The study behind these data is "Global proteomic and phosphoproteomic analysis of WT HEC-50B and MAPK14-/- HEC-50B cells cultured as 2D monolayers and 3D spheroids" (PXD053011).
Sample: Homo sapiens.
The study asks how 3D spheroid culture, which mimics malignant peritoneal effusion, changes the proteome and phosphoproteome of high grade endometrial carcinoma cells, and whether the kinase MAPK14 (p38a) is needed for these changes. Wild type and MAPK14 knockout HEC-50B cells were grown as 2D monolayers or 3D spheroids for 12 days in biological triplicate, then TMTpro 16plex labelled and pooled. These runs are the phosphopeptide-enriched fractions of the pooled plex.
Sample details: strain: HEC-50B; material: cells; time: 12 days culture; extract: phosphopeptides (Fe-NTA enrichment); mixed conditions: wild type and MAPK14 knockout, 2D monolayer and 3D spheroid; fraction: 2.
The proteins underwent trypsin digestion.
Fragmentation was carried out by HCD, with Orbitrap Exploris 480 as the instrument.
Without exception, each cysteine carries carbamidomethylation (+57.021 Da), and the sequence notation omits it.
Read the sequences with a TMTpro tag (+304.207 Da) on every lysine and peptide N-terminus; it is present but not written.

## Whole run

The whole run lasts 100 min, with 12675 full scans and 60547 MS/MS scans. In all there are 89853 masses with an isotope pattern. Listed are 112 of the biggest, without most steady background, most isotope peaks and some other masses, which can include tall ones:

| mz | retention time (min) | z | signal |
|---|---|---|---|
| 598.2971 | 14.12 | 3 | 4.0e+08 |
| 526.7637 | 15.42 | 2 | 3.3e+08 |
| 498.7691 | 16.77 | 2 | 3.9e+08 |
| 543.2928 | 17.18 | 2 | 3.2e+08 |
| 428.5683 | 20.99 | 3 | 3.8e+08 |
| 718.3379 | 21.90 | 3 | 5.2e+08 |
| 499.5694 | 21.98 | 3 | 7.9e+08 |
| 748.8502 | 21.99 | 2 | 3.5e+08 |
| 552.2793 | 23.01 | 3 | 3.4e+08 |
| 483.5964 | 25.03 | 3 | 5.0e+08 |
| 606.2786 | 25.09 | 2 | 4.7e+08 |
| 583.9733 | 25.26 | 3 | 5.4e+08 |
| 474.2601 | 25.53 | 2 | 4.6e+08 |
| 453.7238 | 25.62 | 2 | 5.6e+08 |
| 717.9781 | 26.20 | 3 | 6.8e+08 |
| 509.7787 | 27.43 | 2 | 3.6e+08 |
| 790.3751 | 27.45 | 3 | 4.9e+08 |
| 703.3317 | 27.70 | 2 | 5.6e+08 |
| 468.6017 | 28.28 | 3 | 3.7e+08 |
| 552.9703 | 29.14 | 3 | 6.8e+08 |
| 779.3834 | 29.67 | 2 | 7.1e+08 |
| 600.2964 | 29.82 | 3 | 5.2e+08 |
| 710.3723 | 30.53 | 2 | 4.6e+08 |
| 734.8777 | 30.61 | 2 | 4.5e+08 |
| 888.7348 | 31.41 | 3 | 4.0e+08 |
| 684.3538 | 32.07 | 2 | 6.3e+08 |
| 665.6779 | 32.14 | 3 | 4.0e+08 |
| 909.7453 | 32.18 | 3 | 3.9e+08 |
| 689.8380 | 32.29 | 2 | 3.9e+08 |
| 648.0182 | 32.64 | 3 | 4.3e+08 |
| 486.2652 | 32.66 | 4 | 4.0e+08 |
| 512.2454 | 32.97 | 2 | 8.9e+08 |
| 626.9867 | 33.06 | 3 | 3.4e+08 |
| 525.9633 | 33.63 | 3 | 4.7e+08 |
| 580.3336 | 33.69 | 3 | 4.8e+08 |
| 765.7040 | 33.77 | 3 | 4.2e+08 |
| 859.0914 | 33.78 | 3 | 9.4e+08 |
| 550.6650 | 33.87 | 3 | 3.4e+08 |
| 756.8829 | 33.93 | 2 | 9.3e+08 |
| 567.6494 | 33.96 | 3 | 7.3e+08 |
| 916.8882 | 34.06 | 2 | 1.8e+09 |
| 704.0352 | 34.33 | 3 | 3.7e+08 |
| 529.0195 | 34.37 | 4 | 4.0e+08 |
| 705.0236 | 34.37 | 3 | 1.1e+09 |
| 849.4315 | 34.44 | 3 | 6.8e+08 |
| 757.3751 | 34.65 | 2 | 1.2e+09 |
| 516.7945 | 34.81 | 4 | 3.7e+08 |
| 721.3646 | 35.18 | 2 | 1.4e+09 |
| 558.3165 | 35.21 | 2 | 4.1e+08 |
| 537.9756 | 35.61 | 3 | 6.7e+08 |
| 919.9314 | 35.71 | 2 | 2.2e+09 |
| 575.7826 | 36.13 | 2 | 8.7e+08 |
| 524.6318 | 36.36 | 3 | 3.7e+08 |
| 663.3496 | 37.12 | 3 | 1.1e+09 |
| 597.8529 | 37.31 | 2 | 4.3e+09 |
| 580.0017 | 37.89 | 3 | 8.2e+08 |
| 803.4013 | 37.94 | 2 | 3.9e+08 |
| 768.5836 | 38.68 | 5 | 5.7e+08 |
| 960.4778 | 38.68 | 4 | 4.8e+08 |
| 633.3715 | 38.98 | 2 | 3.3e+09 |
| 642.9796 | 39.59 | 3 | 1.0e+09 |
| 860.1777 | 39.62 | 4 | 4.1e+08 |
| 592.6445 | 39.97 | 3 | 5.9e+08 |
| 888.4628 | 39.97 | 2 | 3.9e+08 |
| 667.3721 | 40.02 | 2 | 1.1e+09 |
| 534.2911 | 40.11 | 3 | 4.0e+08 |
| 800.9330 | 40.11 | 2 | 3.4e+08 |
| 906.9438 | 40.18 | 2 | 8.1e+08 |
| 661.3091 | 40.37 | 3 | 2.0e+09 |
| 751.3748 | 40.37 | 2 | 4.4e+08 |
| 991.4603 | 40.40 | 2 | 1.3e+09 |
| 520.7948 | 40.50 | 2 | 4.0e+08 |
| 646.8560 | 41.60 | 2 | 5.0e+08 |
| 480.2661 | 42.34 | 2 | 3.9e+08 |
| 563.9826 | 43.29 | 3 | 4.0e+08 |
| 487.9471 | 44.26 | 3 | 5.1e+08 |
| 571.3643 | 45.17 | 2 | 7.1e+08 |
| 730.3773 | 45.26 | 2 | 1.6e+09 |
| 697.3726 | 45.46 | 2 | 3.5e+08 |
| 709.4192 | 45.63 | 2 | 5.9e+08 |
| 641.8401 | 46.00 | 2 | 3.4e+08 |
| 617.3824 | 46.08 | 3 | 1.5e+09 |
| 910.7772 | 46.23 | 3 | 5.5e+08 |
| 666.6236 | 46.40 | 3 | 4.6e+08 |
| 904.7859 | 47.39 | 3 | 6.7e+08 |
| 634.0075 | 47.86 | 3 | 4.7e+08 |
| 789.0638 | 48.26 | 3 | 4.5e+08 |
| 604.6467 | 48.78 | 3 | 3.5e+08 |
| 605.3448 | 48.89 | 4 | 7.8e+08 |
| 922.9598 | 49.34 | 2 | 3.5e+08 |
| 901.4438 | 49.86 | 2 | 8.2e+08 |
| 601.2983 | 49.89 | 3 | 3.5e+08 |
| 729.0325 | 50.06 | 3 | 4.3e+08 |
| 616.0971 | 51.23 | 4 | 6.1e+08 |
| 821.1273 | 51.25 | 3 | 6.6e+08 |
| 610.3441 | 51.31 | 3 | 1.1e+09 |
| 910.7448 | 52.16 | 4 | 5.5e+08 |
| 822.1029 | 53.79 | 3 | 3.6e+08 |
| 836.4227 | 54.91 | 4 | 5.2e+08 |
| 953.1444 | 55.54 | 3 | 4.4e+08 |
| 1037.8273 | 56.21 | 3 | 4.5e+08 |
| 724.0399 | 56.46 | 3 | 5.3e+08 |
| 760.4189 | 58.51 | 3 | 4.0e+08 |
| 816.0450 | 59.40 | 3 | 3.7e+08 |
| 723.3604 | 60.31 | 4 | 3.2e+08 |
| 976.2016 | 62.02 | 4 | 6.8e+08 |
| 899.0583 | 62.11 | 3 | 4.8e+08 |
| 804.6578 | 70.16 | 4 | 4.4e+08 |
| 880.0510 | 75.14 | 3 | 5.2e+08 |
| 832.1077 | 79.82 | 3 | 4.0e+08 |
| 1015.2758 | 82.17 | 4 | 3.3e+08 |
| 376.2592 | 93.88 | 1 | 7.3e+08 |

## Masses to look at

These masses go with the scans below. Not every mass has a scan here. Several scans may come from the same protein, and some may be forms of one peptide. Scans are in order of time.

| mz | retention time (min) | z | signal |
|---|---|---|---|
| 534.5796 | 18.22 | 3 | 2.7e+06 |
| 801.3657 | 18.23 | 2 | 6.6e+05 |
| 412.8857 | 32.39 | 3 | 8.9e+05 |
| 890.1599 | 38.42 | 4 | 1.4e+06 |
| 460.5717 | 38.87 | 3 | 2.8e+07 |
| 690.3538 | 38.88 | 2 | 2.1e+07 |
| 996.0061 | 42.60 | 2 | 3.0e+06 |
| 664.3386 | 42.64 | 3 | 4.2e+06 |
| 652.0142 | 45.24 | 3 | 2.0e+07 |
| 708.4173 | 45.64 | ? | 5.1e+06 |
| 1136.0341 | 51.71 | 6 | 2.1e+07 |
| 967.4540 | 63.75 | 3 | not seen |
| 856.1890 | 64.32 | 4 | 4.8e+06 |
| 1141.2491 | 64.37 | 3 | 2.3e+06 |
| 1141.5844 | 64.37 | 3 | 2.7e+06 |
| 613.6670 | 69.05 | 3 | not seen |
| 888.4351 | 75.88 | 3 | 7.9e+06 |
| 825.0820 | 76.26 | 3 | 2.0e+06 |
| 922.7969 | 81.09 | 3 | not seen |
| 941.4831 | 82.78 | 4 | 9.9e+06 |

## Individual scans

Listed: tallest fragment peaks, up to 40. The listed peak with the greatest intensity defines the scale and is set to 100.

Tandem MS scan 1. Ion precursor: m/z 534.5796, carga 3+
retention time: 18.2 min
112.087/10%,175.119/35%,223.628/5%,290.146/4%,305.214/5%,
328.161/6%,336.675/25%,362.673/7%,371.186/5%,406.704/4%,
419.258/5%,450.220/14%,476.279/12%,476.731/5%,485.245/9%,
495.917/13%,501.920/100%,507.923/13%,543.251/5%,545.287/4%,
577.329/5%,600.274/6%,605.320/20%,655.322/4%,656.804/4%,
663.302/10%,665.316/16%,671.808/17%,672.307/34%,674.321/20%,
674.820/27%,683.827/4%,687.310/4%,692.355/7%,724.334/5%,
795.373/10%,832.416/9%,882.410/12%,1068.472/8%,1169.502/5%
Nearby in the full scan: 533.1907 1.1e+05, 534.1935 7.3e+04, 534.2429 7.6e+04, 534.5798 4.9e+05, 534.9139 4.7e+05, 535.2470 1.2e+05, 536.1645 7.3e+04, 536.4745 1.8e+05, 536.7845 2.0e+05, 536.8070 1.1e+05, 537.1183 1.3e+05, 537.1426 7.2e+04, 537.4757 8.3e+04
Possible identities:
* NGESAS[Phospho]PERDR (very high)
Fragment annotation: 112.087 -> imm R-NH3, 175.119 -> y1, 223.628 -> y3(2+), 290.146 -> y2, 305.214 -> cleaved tag, 328.161 -> y5-NH3(2+), 336.675 -> y5(2+), 371.186 -> y6-H3PO4(2+), 406.704 -> y7-H3PO4(2+), 419.258 -> b1, 450.220 -> y8-H3PO4(2+), 476.279 -> b2, 501.920 -> prec-H3PO4(3+), 543.251 -> y10-H3PO4(2+), 577.329 -> a3, 605.320 -> b3, 655.322 -> y5-NH3, 665.316 -> b10-H3PO4(2+), 692.355 -> b4, 832.416 -> b6-H3PO4

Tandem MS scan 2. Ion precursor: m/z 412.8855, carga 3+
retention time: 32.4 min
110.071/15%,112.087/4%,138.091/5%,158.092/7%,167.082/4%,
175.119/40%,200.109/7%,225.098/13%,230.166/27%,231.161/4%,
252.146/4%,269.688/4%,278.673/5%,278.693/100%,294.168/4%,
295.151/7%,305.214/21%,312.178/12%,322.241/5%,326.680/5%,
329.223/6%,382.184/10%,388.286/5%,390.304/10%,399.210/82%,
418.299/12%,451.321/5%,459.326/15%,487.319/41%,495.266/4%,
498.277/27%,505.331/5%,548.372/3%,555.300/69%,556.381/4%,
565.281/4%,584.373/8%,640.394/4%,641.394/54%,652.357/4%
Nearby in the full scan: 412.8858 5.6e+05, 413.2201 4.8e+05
Possible identities:
* LS[Phospho]PGVSHR (very high)
Fragment annotation: 110.071 -> imm H, 112.087 -> imm R-NH3, 158.092 -> y1-NH3, 175.119 -> y1, 200.109 -> y3(2+), 225.098 -> int SH, 294.168 -> y2-H2O, 295.151 -> y2-NH3, 305.214 -> cleaved tag, 312.178 -> y2, 326.680 -> y6(2+), 382.184 -> y3-NH3, 390.304 -> a1, 399.210 -> y3, 418.299 -> b1, 487.319 -> b2-H3PO4, 498.277 -> y4, 555.300 -> y5, 584.373 -> b3-H3PO4, 641.394 -> b4-H3PO4, 652.357 -> y6

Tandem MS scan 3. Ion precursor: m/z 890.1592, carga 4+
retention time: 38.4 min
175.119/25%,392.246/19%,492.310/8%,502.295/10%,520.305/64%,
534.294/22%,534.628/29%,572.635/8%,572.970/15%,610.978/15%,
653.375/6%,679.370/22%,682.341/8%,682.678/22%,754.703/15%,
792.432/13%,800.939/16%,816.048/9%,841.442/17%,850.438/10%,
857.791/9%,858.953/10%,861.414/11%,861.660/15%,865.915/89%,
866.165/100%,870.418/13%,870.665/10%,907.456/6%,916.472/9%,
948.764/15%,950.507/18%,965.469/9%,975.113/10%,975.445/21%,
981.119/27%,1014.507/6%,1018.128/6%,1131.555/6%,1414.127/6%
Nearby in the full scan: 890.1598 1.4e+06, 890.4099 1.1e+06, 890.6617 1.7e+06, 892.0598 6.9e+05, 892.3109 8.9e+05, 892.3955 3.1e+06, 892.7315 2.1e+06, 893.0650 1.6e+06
Possible identities:
* SQPPGEDS[Phospho]DTDVDDDSRPPGRPAEVHLER (moderate)
* SQPPGEDSDT[Phospho]DVDDDSRPPGRPAEVHLER (very low)
The doubt is over which residue is modified.
Fragment annotation, taking the likeliest candidate: 175.119 -> y1, 392.246 -> b1, 492.310 -> a2, 502.295 -> b2-H2O, 520.305 -> b2, 534.294 -> y14(3+), 534.628 -> y14(3+) M+1, 572.635 -> y15(3+), 572.970 -> y15(3+) M+1, 610.978 -> y16(3+), 653.375 -> y5, 679.370 -> y12(2+), 682.341 -> y18(3+), 800.939 -> y14(2+), 907.456 -> y16-NH3(2+), 950.507 -> y8, 1014.507 -> y18-NH3(2+)

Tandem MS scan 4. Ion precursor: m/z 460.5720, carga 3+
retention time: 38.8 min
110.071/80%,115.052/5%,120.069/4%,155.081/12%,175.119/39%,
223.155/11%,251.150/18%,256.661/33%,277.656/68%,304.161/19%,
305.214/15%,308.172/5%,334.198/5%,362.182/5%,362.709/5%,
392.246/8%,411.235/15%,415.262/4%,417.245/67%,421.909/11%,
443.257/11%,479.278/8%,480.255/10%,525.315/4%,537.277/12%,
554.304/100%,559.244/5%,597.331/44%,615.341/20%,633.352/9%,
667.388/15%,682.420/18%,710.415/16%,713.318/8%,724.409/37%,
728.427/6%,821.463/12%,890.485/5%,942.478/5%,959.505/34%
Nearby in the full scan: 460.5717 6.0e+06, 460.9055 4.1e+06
Possible identities:
* SS[Phospho]PGIHLER (very high)
Fragment annotation: 110.071 -> imm H, 155.081 -> int PG, 175.119 -> y1, 223.155 -> int IH-CO, 251.150 -> int IH, 277.656 -> y4(2+), 304.161 -> y2, 305.214 -> cleaved tag, 308.172 -> int GIH, 334.198 -> y5(2+), 362.709 -> y6(2+), 392.246 -> b1, 411.235 -> y7(2+), 417.245 -> y3, 537.277 -> y4-NH3, 554.304 -> y4, 559.244 -> b2, 615.341 -> b4-H3PO4, 667.388 -> y5, 713.318 -> b4, 724.409 -> y6, 728.427 -> b5-H3PO4, 821.463 -> y7, 890.485 -> y8-H3PO4

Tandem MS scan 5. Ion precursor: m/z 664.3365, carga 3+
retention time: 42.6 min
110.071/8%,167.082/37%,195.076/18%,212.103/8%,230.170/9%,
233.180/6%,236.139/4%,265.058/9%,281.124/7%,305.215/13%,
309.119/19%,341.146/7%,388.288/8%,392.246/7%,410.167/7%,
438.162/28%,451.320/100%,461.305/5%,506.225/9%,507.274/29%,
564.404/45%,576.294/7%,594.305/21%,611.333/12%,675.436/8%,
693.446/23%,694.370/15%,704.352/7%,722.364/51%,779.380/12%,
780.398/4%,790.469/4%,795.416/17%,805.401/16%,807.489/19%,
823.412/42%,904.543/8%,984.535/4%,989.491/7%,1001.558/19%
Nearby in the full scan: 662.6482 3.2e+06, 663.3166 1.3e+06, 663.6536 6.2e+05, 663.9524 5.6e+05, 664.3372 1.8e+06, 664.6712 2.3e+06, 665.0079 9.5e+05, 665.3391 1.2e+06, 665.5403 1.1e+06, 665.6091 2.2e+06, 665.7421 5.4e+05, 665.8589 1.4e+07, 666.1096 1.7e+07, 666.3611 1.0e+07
Possible identities:
* SDSQTPS[Phospho]PNEIK (very high)
Fragment annotation: 212.103 -> int PN, 265.058 -> int PS[Phospho], 305.215 -> cleaved tag, 341.146 -> int PNE, 392.246 -> b1, 451.320 -> y1, 507.274 -> b2, 564.404 -> y2, 576.294 -> b3-H2O, 594.305 -> b3, 675.436 -> y3-H2O, 693.446 -> y3, 694.370 -> a4, 704.352 -> b4-H2O, 722.364 -> b4, 790.469 -> y4-NH3, 795.416 -> a5, 805.401 -> b5-H2O, 807.489 -> y4, 823.412 -> b5, 904.543 -> y5, 989.491 -> b7-H3PO4

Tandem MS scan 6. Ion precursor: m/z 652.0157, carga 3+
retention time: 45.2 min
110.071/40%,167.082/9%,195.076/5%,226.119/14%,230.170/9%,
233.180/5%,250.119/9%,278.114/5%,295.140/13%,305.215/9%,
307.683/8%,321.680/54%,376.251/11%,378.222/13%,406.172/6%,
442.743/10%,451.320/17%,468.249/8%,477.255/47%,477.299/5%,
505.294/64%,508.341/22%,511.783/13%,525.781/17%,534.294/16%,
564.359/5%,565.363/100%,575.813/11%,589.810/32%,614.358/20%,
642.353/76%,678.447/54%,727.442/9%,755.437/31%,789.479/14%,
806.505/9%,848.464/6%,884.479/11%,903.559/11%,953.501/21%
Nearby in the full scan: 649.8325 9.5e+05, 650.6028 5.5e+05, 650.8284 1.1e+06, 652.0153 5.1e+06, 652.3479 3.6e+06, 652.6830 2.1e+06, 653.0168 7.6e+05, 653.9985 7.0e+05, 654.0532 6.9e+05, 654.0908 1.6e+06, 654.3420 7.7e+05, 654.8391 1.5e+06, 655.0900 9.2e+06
Possible identities:
* AEHLES[Phospho]PQLGGK (very high)
Fragment annotation: 110.071 -> imm H, 226.119 -> int PQ, 305.215 -> cleaved tag, 321.680 -> b3(2+), 376.251 -> b1, 378.222 -> b4(2+), 442.743 -> b5(2+), 451.320 -> y1, 477.255 -> b6-H3PO4(2+), 477.299 -> a2, 505.294 -> b2, 508.341 -> y2, 525.781 -> b7-H3PO4(2+), 565.363 -> y3, 589.810 -> b8-H3PO4(2+), 614.358 -> a3, 642.353 -> b3, 678.447 -> y4, 727.442 -> a4, 755.437 -> b4, 789.479 -> y5-NH3, 806.505 -> y5, 884.479 -> b5, 903.559 -> y6, 953.501 -> b6-H3PO4

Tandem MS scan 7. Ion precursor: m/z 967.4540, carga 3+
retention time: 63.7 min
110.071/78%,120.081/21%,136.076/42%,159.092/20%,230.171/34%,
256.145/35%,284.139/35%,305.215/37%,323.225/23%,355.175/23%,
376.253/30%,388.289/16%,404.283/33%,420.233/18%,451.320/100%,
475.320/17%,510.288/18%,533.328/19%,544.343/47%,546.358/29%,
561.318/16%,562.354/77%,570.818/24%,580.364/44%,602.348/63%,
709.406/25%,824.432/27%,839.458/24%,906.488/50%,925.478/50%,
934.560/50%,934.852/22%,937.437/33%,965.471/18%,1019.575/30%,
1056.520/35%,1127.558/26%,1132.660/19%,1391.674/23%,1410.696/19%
Possible identities: unknown

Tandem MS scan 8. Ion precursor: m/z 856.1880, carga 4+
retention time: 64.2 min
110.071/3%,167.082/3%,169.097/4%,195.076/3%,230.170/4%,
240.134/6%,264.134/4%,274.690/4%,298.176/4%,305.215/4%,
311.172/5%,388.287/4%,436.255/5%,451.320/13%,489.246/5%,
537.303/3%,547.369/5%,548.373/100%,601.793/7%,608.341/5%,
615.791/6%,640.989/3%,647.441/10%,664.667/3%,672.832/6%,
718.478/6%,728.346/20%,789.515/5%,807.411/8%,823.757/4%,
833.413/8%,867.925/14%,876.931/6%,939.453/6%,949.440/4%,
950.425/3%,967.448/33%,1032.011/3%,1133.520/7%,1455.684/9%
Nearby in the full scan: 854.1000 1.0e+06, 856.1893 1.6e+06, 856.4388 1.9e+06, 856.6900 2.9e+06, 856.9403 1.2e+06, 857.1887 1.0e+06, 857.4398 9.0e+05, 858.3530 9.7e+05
Possible identities:
* TENGTCPS[Phospho]PPQPLSPAAALGSGSAAAVPK (high)
Fragment annotation: 169.097 -> int PA, 240.134 -> int PAA, 274.690 -> y2(2+), 298.176 -> int PLS, 305.215 -> cleaved tag, 311.172 -> int PAAA, 436.255 -> int PQPL, 451.320 -> y1, 537.303 -> int PLSPAA, 548.373 -> y2, 647.441 -> y3, 718.478 -> y4, 789.515 -> y5, 807.411 -> b5, 939.453 -> a6, 949.440 -> b6-H2O, 950.425 -> b6-NH3, 967.448 -> b6, 1133.520 -> b8-H3PO4, 1455.684 -> b11-H3PO4

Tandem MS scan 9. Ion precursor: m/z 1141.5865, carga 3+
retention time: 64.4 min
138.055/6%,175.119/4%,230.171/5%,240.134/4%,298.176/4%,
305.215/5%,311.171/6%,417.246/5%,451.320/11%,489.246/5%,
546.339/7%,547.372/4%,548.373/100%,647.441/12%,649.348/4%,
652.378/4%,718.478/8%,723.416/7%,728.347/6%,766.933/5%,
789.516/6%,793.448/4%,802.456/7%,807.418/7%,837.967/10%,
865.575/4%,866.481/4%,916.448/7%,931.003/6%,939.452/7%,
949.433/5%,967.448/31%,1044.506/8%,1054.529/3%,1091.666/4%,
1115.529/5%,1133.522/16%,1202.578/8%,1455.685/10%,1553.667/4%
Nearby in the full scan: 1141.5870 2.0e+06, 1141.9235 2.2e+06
Possible identities:
* TENGTCPS[Phospho]PPQPLSPAAALGSGSAAAVPK at M+1 (high)
Fragment annotation: 240.134 -> int PAA, 298.176 -> int PLS, 305.215 -> cleaved tag, 311.171 -> int PAAA, 451.320 -> y1, 548.373 -> y2, 647.441 -> y3, 649.348 -> b3, 718.478 -> y4, 789.516 -> y5, 807.418 -> b5, 939.452 -> a6, 949.433 -> b6-H2O, 967.448 -> b6, 1133.522 -> b8-H3PO4, 1455.685 -> b11-H3PO4, 1553.667 -> b11

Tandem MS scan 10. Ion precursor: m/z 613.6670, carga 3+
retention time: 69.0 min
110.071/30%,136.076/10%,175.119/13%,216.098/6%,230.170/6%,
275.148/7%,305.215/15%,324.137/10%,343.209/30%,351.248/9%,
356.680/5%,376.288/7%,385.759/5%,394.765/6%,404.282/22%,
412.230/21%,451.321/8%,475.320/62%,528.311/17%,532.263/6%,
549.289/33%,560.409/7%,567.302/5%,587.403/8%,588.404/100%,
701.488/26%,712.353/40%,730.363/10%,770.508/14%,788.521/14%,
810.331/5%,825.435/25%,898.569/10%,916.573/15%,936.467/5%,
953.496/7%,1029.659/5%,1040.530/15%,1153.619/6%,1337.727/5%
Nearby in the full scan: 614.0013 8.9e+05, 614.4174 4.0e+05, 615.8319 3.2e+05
Possible identities:
* VALLSQLYHS[Phospho]PAR (very high)
Fragment annotation: 110.071 -> imm H, 136.076 -> imm Y, 175.119 -> y1, 216.098 -> int SQ, 275.148 -> y5-H3PO4(2+), 305.215 -> cleaved tag, 324.137 -> y5(2+), 343.209 -> y3, 356.680 -> y6-H3PO4(2+), 376.288 -> a1, 404.282 -> b1, 412.230 -> y4-H3PO4, 475.320 -> b2, 549.289 -> y5-H3PO4, 560.409 -> a3, 588.404 -> b3, 701.488 -> b4, 712.353 -> y6-H3PO4, 770.508 -> b5-H2O, 788.521 -> b5, 810.331 -> y6, 825.435 -> y7-H3PO4, 898.569 -> b6-H2O, 916.573 -> b6, 953.496 -> y8-H3PO4, 1029.659 -> b7, 1040.530 -> y9-H3PO4, 1153.619 -> y10-H3PO4, 1337.727 -> y12-H3PO4

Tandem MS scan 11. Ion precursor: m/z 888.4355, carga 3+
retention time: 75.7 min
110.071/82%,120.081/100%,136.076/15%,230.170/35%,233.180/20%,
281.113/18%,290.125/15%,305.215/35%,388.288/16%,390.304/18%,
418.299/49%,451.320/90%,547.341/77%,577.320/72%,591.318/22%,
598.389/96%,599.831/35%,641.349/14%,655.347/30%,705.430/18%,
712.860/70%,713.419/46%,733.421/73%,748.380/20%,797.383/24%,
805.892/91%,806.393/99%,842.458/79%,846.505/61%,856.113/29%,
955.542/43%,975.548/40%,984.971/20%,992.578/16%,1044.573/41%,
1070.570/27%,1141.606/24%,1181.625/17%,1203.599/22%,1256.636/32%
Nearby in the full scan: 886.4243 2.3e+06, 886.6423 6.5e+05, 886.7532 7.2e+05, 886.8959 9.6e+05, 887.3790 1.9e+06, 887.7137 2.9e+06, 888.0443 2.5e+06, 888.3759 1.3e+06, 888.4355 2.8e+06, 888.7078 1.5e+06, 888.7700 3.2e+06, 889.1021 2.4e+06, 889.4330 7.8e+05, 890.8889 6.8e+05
Possible identities:
* IEWLES[Phospho]HQDADIEDFK (very high)
Fragment annotation: 110.071 -> imm H, 120.081 -> imm F, 305.215 -> cleaved tag, 390.304 -> a1, 418.299 -> b1, 451.320 -> y1, 547.341 -> b2, 591.318 -> b7-H3PO4(2+), 598.389 -> y2, 655.347 -> b8-H3PO4(2+), 705.430 -> a3, 712.860 -> b9-H3PO4(2+), 713.419 -> y3, 733.421 -> b3, 748.380 -> b10-H3PO4(2+), 805.892 -> b11-H3PO4(2+), 806.393 -> b11-H3PO4(2+) M+1, 842.458 -> y4, 846.505 -> b4, 955.542 -> y5, 975.548 -> b5, 1044.573 -> b6-H3PO4, 1070.570 -> y6, 1141.606 -> y7, 1181.625 -> b7-H3PO4, 1256.636 -> y8

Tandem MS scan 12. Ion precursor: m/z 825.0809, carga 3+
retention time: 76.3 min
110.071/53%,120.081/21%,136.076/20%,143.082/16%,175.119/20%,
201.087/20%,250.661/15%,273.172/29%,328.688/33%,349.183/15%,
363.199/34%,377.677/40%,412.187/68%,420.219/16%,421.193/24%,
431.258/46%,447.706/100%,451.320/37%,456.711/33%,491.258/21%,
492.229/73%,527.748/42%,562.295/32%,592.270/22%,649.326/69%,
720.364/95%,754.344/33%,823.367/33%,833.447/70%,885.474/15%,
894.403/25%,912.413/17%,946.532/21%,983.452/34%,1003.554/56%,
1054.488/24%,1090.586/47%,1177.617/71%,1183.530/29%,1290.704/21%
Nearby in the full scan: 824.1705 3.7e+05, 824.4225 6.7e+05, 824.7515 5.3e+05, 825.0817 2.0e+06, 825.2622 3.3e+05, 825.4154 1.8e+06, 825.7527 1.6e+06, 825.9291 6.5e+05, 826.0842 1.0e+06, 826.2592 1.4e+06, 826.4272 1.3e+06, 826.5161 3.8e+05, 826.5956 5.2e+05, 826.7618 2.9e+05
Possible identities:
* GS[Phospho]PQSAAAELSSGLLASAAASSR (very high)
Fragment annotation: 143.082 -> int AA, 175.119 -> y1, 201.087 -> int AE, 349.183 -> y3, 420.219 -> y4, 431.258 -> b2-H3PO4, 491.258 -> y5, 562.295 -> y6, 649.326 -> y7, 720.364 -> y8, 754.344 -> b4, 823.367 -> b5-H2O, 833.447 -> y9, 885.474 -> b7-H3PO4, 894.403 -> b6-H2O, 912.413 -> b6, 946.532 -> y10, 983.452 -> b7, 1003.554 -> y11, 1054.488 -> b8, 1090.586 -> y12, 1177.617 -> y13, 1183.530 -> b9, 1290.704 -> y14

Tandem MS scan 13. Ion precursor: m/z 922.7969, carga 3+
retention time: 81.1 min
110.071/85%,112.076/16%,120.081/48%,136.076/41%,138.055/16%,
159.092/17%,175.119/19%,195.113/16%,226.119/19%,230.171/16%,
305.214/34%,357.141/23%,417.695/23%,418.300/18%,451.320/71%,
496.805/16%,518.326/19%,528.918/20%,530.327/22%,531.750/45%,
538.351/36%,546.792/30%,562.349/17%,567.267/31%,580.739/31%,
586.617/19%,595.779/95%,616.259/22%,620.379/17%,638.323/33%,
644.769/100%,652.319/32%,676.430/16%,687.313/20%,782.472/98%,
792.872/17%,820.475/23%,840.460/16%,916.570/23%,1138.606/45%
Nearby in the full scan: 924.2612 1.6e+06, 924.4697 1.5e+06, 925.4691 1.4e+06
Possible identities:
* GS[Phospho]VHS[Phospho]LDAGLLLPSGDPFSK at M+1 (very high)
Fragment annotation: 110.071 -> imm H, 120.081 -> imm F, 305.214 -> cleaved tag, 357.141 -> int PSGD, 417.695 -> b5-H3PO4(2+), 451.320 -> y1, 530.327 -> b3-H3PO4, 531.750 -> b7-H3PO4(2+), 538.351 -> y2, 567.267 -> b8-H3PO4(2+), 580.739 -> b7(2+), 595.779 -> b9-H3PO4(2+), 616.259 -> b8(2+), 644.769 -> b9(2+), 652.319 -> b10-H3PO4(2+), 782.472 -> y4, 1138.606 -> y8

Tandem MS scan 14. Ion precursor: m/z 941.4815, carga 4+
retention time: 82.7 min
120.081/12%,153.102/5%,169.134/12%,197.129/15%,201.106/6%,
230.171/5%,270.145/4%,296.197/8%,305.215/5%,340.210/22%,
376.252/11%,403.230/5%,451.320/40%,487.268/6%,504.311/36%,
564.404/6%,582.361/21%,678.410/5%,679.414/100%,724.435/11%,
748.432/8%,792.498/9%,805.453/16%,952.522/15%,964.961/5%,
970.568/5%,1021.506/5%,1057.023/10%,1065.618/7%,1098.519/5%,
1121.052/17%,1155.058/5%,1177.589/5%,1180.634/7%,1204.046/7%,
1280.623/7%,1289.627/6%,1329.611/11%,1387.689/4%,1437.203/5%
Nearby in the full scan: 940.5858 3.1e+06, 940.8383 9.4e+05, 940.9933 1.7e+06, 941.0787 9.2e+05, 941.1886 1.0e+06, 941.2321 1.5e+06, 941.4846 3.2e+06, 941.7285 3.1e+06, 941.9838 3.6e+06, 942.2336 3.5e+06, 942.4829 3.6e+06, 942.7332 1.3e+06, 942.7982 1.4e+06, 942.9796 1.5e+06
Possible identities:
* AQPFGFIDSDTDAEEERIPAT[Phospho]PVVIPMK at M+1 (low)
* AQPFGFIDS[Phospho]DTDAEEERIPATPVVIPMK at M+1 (very low)
* AQPFGFIDSDT[Phospho]DAEEERIPATPVVIPMK at M+1 (very low)
The doubt is over which residue is modified.
Fragment annotation, taking the likeliest candidate: 120.081 -> imm F, 169.134 -> int PV-CO, 197.129 -> int PV, 296.197 -> int PVV, 305.215 -> cleaved tag, 340.210 -> y3(2+), 376.252 -> b1, 451.320 -> y1, 504.311 -> b2, 582.361 -> y2, 679.414 -> y3, 748.432 -> b4, 792.498 -> y4, 805.453 -> b5, 952.522 -> b6, 1155.058 -> b18-NH3(2+), 1180.634 -> b8, 1329.611 -> b21-NH3(2+)

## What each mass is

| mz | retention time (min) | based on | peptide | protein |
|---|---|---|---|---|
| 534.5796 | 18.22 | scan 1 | NGESAS[Phospho]PERDR | MDC1 |
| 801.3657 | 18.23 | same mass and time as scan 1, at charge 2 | NGESAS[Phospho]PERDR | MDC1 |
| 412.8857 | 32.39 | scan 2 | LS[Phospho]PGVSHR | MDC1 |
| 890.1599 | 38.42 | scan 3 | SQPPGEDS[Phospho]DTDVDDDSRPPGRPAEVHLER (site uncertain) | MDC1 |
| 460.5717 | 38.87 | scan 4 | SS[Phospho]PGIHLER | MDC1 |
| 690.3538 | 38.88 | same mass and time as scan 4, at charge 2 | SS[Phospho]PGIHLER | MDC1 |
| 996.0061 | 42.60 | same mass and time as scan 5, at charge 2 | SDSQTPS[Phospho]PNEIK | HOXC10 |
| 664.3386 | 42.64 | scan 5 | SDSQTPS[Phospho]PNEIK | HOXC10 |
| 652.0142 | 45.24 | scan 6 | AEHLES[Phospho]PQLGGK | HOXC10 |
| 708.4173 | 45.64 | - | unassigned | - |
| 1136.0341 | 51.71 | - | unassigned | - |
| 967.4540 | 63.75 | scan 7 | unassigned | - |
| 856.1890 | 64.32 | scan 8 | TENGTCPS[Phospho]PPQPLSPAAALGSGSAAAVPK | FOXC1 |
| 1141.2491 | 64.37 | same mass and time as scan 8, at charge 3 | TENGTCPS[Phospho]PPQPLSPAAALGSGSAAAVPK | FOXC1 |
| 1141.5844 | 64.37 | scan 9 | TENGTCPS[Phospho]PPQPLSPAAALGSGSAAAVPK at M+1 | FOXC1 |
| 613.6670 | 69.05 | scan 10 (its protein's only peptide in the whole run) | VALLSQLYHS[Phospho]PAR | ELAVL1 (rests on one peptide) |
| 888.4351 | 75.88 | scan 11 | IEWLES[Phospho]HQDADIEDFK | HSPA5 |
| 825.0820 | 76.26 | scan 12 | GS[Phospho]PQSAAAELSSGLLASAAASSR | FOXC1 |
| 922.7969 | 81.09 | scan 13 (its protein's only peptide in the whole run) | GS[Phospho]VHS[Phospho]LDAGLLLPSGDPFSK at M+1 | RABEP1 (rests on one peptide) |
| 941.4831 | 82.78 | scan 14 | AQPFGFIDSDTDAEEERIPAT[Phospho]PVVIPMK at M+1 (site uncertain) | MDC1 |

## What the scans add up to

- Scans 1, 2, 3, 4 and 14: 5 peptides of Mediator of DNA damage checkpoint protein 1 (MDC1, Q14676). These scans cover residues 107-114, 292-348, 504-512 and 877-887 of its 2089 residues.
- Scans 5 and 6: 2 peptides of Homeobox protein Hox-C10 (HOXC10, Q9NYD6). These scans cover residues 184-195 and 204-215 of its 342 residues.
- Scans 8, 9 and 12: 2 peptides of Forkhead box protein C1 (FOXC1, Q12948). These scans cover residues 228-256 and 319-341 of its 553 residues.